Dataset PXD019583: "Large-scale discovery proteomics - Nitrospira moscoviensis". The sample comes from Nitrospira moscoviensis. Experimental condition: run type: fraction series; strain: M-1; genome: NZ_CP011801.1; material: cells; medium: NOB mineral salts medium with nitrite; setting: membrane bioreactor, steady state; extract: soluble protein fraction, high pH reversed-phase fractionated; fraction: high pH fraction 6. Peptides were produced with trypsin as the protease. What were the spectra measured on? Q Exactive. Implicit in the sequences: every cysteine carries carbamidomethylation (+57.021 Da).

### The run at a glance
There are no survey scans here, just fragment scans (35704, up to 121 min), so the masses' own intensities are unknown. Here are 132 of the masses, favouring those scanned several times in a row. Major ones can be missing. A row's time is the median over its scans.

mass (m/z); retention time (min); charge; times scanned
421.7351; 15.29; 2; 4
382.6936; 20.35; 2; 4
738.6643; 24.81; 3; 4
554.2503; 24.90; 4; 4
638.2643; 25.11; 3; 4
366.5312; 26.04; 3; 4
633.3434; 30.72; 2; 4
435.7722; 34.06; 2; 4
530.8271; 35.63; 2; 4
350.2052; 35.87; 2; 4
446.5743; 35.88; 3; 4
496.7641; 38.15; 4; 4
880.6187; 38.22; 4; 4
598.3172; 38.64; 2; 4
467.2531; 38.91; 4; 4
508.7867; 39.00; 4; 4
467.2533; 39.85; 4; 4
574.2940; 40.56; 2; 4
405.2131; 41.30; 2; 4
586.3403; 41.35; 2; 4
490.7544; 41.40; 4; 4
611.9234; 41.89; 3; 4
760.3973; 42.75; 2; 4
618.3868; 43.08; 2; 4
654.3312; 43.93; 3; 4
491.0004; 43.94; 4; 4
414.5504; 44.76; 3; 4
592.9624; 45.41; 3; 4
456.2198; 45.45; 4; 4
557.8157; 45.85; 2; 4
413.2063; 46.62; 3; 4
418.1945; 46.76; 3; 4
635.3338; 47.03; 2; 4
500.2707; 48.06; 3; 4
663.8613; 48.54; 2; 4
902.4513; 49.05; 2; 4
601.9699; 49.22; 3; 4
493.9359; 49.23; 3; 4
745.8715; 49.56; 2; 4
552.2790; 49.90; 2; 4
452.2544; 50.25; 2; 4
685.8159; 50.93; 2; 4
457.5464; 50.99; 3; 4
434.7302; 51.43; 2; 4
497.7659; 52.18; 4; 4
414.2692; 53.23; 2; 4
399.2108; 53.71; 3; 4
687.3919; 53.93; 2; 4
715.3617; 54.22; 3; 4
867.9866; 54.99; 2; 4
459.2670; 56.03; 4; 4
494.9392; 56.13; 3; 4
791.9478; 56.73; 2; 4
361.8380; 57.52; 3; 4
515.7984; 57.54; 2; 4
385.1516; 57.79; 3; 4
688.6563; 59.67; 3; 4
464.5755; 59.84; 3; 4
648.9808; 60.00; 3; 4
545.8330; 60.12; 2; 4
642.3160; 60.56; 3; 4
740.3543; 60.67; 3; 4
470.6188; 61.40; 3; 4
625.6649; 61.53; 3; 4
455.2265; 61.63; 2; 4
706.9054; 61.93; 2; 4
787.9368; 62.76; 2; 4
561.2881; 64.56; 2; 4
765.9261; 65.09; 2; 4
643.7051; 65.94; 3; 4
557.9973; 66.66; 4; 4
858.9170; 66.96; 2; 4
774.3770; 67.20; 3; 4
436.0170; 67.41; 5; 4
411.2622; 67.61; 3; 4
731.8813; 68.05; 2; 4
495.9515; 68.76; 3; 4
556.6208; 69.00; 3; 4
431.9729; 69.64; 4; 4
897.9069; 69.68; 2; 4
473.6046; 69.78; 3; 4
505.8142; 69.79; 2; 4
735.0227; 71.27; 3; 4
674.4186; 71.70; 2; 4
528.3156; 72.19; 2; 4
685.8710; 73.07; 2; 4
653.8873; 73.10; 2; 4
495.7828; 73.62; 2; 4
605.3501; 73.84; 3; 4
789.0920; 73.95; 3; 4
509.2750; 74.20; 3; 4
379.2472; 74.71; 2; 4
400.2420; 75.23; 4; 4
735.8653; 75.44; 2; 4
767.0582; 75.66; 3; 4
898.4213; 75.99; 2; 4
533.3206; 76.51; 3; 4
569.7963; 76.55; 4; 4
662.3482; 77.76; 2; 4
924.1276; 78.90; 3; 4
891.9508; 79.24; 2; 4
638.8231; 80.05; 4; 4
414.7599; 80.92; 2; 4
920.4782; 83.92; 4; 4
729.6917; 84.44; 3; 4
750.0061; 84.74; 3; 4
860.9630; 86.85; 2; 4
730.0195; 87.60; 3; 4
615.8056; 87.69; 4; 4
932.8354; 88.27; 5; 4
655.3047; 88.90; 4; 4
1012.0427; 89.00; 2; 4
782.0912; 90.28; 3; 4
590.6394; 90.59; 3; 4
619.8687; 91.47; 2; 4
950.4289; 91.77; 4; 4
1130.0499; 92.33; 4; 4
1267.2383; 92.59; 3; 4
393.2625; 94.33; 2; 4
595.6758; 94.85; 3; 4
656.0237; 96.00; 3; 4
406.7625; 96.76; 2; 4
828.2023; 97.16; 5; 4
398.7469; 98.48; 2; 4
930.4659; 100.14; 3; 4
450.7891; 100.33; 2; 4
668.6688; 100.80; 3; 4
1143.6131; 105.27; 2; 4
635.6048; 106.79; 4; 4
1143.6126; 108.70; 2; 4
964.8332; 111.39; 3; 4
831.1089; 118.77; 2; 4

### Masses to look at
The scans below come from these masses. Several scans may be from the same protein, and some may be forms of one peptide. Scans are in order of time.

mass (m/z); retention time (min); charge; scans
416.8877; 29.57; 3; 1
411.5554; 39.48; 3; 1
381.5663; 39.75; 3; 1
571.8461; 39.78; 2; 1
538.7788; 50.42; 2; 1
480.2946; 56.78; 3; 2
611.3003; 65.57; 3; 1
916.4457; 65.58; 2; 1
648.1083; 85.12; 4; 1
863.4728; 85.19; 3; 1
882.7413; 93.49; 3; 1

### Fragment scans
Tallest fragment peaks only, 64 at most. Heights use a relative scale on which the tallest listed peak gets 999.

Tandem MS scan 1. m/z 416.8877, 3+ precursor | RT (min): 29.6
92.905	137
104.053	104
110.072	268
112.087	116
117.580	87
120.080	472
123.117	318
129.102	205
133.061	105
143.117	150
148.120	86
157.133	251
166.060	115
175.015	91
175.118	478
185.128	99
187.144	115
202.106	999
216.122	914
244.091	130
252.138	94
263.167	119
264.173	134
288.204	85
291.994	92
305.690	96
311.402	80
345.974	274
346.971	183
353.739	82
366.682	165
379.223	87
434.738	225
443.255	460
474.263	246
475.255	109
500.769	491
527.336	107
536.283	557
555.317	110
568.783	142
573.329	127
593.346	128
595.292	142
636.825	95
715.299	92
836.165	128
Call: LADQFM[+15.9949]PVRR (0.90)
Source protein: Uncharacterized protein (NITMOv2_0666, A0A0K2G911)
Ions assigned: 104.053 is immonium M; 112.087 is immonium R-NH3; 120.080 is immonium F; 157.133 is a2; 175.118 is y1; 185.128 is b2; 264.173 is y4++; 443.255 is y7-CH4SO++; 475.255 is y7++; 527.336 is y4

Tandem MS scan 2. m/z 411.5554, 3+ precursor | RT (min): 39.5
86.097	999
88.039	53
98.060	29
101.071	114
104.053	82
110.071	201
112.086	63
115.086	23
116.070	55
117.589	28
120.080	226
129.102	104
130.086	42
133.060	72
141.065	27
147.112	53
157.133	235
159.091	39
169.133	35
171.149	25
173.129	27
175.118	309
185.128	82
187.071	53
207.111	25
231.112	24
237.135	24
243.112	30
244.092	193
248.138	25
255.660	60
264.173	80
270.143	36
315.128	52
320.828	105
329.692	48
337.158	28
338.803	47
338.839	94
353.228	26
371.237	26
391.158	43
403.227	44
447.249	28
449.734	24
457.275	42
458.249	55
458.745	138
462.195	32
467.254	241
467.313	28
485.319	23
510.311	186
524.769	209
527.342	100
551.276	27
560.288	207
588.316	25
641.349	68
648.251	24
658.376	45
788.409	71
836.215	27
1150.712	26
Against scan 1, the neutral mass is about 16.00 Da lighter. Recurring here: that scan's b2, y1, y4 and y4++. Shifted by that mass, divided by the ion's charge: scan 1's y7++ to 467.254.
Call: LADQFMPVRR (0.99)
Source protein: Uncharacterized protein (NITMOv2_0666, A0A0K2G911)
Ions assigned: 86.097 is immonium L/I; 88.039 is immonium D; 101.071 is immonium Q; 104.053 is immonium M; 112.086 is immonium R-NH3; 120.080 is immonium F; 157.133 is a2; 175.118 is y1; 185.128 is b2; 187.071 is int. AD; 244.092 is int. DQ; 255.660 is y4-NH3++; 264.173 is y4++; 315.128 is int. ADQ; 329.692 is y5++; 353.228 is int. PVR; 391.158 is int. DQF; 403.227 is y6++; 458.745 is y7-NH3++; 462.195 is int. ADQF; 467.254 is y7++; 510.311 is y4-NH3; 524.769 is y8++; 527.342 is y4; 551.276 is y9-H2O++; 560.288 is y9++; 641.349 is y5-NH3; 658.376 is y5

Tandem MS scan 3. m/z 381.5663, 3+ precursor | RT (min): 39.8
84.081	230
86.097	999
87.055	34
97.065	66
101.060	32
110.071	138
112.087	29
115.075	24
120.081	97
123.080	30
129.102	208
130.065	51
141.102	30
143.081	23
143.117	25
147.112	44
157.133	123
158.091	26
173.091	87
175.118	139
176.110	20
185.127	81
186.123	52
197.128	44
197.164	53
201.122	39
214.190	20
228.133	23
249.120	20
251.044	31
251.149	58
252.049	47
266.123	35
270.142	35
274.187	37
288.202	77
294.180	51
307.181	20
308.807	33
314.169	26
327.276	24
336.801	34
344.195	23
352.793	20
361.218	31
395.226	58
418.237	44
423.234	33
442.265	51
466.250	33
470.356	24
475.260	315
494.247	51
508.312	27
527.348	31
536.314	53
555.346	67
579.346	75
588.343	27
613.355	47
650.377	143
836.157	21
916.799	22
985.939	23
Call: KLAELLGGSVR (0.99)
Source protein: histidine kinase (NITMOv2_2683, A0A0K2GDR0)
Ions assigned: 84.081 is immonium K-NH3; 86.097 is immonium L/I; 112.087 is immonium R-NH3; 158.091 is y1-NH3; 175.118 is y1; 214.190 is a2; 228.133 is int. LGG; 274.187 is y2; 314.169 is int. LAE; 344.195 is y3-NH3; 361.218 is y3; 418.237 is y4; 442.265 is b4; 475.260 is y5; 555.346 is b5; 588.343 is y6

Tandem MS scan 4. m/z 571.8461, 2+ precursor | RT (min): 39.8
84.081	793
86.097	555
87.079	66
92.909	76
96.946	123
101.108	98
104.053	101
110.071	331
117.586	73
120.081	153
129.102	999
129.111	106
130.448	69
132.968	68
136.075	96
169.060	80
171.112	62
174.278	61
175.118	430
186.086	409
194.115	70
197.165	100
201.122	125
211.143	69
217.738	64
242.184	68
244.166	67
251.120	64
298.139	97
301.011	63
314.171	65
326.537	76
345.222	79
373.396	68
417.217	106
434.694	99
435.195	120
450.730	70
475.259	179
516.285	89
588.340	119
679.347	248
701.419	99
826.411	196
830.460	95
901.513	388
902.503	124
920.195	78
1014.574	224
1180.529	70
The same neutral mass as scan 3, at another charge and at about the same time. Shared peaks include scan 3's y1, y5 and y6.
Call: KLAELLGGSVR (0.99)
Source protein: histidine kinase (NITMOv2_2683, A0A0K2GDR0)
Ions assigned: 84.081 is immonium K-NH3; 86.097 is immonium L/I; 101.108 is a1; 129.111 is immonium R; 175.118 is y1; 242.184 is b2; 314.171 is int. LAE; 475.259 is y5; 588.340 is y6; 701.419 is y7; 830.460 is y8; 901.513 is y9; 1014.574 is y10
Probably co-isolated: ANMFYVNQR, charge 2, m/z 571.77; its peaks: 186.086 is b2; 417.217 is y3; 516.285 is y4; 679.347 is y5; 826.411 is y6

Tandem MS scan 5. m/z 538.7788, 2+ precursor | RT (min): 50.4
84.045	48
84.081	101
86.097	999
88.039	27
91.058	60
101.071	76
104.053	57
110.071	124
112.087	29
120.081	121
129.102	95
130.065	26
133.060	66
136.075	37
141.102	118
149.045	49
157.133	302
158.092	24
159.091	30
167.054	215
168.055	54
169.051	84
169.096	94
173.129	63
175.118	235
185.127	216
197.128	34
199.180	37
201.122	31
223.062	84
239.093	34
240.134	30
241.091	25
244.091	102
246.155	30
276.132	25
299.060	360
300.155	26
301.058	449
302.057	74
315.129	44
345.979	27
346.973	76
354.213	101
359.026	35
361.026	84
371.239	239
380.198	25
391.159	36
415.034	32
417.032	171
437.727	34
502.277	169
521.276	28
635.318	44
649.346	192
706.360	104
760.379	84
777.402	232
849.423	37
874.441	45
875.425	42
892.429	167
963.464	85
Relative to scan 2, this peptide measures about 156.10 Da lighter. Shared peaks include scan 2's b2 and y1. Moved by the same mass: scan 2's y4 to 371.239 (y3 here), y5 to 502.277 (y4 here).
Call: LADQFMPVR (0.99)
Source protein: Uncharacterized protein (NITMOv2_0666, A0A0K2G911)
Ions assigned: 84.045 is immonium Q-NH3; 86.097 is immonium L/I; 88.039 is immonium D; 101.071 is immonium Q; 104.053 is immonium M; 112.087 is immonium R-NH3; 120.081 is immonium F; 157.133 is a2; 158.092 is y1-NH3; 175.118 is y1; 185.127 is b2; 197.128 is int. PV; 244.091 is int. DQ; 276.132 is int. QF; 300.155 is b3; 315.129 is int. ADQ; 354.213 is y3-NH3; 371.239 is y3; 391.159 is int. DQF; 502.277 is y4; 649.346 is y5; 760.379 is y6-NH3; 777.402 is y6; 892.429 is y7; 963.464 is y8

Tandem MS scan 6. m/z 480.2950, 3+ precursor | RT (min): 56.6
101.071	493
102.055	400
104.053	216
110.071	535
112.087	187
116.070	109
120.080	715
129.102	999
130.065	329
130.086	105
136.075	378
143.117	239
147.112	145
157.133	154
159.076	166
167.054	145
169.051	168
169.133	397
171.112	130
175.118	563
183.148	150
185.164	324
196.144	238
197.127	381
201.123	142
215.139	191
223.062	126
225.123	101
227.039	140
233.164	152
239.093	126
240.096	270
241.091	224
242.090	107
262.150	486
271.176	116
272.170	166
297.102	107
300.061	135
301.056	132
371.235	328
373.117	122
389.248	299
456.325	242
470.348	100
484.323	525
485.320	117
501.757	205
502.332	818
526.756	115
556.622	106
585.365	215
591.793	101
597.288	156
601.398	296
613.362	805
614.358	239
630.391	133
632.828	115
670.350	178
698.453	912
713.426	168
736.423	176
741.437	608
Call: RLTIEQPVLTLR (0.99)
Source protein: YhdP central domain-containing protein (NITMOv2_3250, A0A0K2GFA7)
Ions assigned: 101.071 is immonium Q; 102.055 is immonium E; 112.087 is immonium R-NH3; 175.118 is y1; 271.176 is y2-NH3; 371.235 is b3; 389.248 is y3; 456.325 is a4; 484.323 is b4; 502.332 is y4; 585.365 is a5; 601.398 is y5; 613.362 is b5; 698.453 is y6

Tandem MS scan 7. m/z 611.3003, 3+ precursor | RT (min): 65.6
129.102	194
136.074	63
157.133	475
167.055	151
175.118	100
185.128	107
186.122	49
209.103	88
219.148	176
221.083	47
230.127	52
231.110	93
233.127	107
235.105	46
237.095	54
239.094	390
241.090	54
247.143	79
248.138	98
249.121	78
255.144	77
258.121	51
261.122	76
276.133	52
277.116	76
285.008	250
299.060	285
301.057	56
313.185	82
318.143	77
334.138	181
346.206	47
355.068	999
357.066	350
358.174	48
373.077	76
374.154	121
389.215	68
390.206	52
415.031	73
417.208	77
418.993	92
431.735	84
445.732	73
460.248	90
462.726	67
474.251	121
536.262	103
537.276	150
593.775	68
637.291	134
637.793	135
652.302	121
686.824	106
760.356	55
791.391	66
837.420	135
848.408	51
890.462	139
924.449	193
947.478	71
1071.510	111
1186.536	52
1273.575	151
Call: AIQFVSDFSGKDFQSR (0.99)
Source protein: Uncharacterized protein (NITMOv2_0666, A0A0K2G911)
Ions assigned: 157.133 is a2; 175.118 is y1; 185.128 is b2; 313.185 is b3; 318.143 is y5-NH3++; 389.215 is int. IQF; 390.206 is y3; 462.726 is y8++; 536.262 is y9++; 537.276 is y4; 593.775 is y10++; 637.291 is y11++; 637.793 is y11++ isotope; 652.302 is y5; 686.824 is y12++; 760.356 is y13++; 837.420 is y7; 924.449 is y8; 1071.510 is y9; 1186.536 is y10; 1273.575 is y11

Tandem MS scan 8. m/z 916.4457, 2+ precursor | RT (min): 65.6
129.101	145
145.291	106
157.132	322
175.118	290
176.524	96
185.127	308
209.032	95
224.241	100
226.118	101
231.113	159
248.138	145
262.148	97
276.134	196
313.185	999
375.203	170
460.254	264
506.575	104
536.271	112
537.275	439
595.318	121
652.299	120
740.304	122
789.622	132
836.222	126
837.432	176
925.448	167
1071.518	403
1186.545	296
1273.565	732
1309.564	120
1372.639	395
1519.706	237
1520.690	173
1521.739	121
Same neutral mass as scan 7, in a different charge state and at about the same time. The peaks in common include that scan's b3, y1, y4, y5, y9, y9++, y10 and y11.
Call: AIQFVSDFSGKDFQSR (0.99)
Source protein: Uncharacterized protein (NITMOv2_0666, A0A0K2G911)
Ions assigned: 157.132 is a2; 175.118 is y1; 185.127 is b2; 248.138 is int. QF-CO; 262.148 is y2; 276.134 is int. QF; 313.185 is b3; 375.203 is int. QFV; 460.254 is b4; 536.271 is y9++; 537.275 is y4; 652.299 is y5; 1071.518 is y9; 1186.545 is y10; 1273.565 is y11; 1372.639 is y12; 1519.706 is y13

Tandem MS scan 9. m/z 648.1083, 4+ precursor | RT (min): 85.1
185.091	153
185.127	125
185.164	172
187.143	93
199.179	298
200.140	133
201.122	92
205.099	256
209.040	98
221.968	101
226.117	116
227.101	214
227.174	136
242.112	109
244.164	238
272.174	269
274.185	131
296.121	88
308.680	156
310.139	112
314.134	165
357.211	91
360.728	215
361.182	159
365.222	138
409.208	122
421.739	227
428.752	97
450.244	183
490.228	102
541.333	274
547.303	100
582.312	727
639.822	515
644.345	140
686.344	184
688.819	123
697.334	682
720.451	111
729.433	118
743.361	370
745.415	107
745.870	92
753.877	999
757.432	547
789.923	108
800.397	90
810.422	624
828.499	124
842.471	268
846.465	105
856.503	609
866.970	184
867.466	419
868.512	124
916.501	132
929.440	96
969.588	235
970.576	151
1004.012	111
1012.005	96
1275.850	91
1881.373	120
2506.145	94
Call: IAAHGPPLVLIIDDQEADRYILR as its M+1 isotope (0.99)
Source protein: histidine kinase (NITMOv2_2683, A0A0K2GDR0)
Ions assigned: 185.127 is b2; 199.179 is int. LI-CO; 227.174 is int. LI; 360.728 is y5++; 428.752 is b9++; 450.244 is b5; 547.303 is b6; 582.312 is y9++; 639.822 is y10++; 644.345 is b7; 688.819 is y11-NH3++; 697.334 is y11++; 720.451 is y5; 729.433 is a8; 753.877 is y12++; 757.432 is b8; 810.422 is y13++; 856.503 is b9; 866.970 is y14++; 867.466 is y14++ isotope; 916.501 is y15++; 969.588 is b10

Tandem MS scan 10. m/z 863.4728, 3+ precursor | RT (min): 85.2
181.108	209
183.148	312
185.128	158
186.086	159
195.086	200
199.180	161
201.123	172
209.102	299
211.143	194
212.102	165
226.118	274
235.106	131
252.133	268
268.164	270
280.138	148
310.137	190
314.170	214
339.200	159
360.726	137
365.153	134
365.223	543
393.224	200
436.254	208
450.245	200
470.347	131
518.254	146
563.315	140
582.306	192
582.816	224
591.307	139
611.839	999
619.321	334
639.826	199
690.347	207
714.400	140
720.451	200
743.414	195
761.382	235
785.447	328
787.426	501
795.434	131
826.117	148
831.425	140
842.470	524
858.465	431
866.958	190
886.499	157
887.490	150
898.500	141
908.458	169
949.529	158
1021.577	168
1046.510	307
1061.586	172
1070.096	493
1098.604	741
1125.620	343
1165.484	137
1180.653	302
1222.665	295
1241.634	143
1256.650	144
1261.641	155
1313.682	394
Call: IAAHGPPLVLIIDDQEADRYILR (0.90)
Source protein: histidine kinase (NITMOv2_2683, A0A0K2GDR0)
Ions assigned: 185.128 is b2; 252.133 is int. GPP; 280.138 is int. AAH; 360.726 is y5++; 393.224 is b4; 450.245 is b5; 582.306 is y9++; 639.826 is y10++; 720.451 is y5; 866.958 is y14++; 1021.577 is y17++; 1061.586 is y18-NH3++; 1070.096 is y18++; 1098.604 is y19++
Probably co-isolated: VDVVGPLCTPLDTLAR, charge 2, m/z 863.46; its peaks: 314.170 is b3; 785.447 is y7; 886.499 is y8; 1313.682 is y12

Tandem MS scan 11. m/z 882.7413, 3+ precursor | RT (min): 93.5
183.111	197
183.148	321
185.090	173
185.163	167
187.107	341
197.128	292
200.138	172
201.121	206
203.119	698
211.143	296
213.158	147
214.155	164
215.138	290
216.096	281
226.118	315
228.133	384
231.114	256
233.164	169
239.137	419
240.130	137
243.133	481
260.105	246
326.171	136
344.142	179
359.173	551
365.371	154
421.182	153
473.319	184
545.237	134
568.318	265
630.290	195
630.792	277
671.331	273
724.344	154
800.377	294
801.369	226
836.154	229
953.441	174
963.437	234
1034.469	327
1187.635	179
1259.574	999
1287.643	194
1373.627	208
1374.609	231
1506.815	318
Call: VMQIETN[+0.9840]LDDLNPQAYEHLMDR (0.60) / VMQIETNLDDLNPQAYEHLMDR as its M+1 isotope (0.20) / VMQIETNLDDLN[+0.9840]PQAYEHLMDR (0.10)
Source protein: Putative nickel insertion protein (NITMOv2_0483, A0A0K2G7U4)
Ions assigned (first sequence): 203.119 is a2; 231.114 is b2; 344.142 is int. N[+0.9840]LD; 359.173 is b3; 421.182 is y3; 630.290 is y10++; 630.792 is y10++ isotope; 671.331 is y5; 800.377 is y6; 801.369 is y13++; 963.437 is y7; 1034.469 is y8; 1259.574 is y10; 1373.627 is y11

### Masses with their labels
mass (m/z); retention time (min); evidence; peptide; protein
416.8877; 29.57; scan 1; LADQFM[+15.9949]PVRR; Uncharacterized protein (A0A0K2G911)
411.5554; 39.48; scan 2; LADQFMPVRR; Uncharacterized protein (A0A0K2G911)
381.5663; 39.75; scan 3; KLAELLGGSVR; histidine kinase (A0A0K2GDR0)
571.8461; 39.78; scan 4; KLAELLGGSVR; histidine kinase (A0A0K2GDR0)
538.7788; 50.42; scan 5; LADQFMPVR; Uncharacterized protein (A0A0K2G911)
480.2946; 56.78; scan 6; RLTIEQPVLTLR; YhdP central domain-containing protein (A0A0K2GFA7)
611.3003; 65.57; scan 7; AIQFVSDFSGKDFQSR; Uncharacterized protein (A0A0K2G911)
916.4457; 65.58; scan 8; AIQFVSDFSGKDFQSR; Uncharacterized protein (A0A0K2G911)
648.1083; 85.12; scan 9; IAAHGPPLVLIIDDQEADRYILR as its M+1 isotope; histidine kinase (A0A0K2GDR0)
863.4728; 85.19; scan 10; IAAHGPPLVLIIDDQEADRYILR; histidine kinase (A0A0K2GDR0)
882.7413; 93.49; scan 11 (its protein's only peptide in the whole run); VMQIETN[+0.9840]LDDLNPQAYEHLMDR (uncertain); Putative nickel insertion protein (A0A0K2G7U4) (rests on one peptide)

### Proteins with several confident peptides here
- Scans 1, 2, 5, 7 and 8: 3 peptides of Uncharacterized protein (NITMOv2_0666, A0A0K2G911). These scans cover residues 56-65 and 161-176 of its 232 residues.
- Scans 3, 4, 9 and 10: 2 peptides of histidine kinase (NITMOv2_2683, A0A0K2GDR0). These scans cover residues 421-431 and 592-614 of its 723 residues.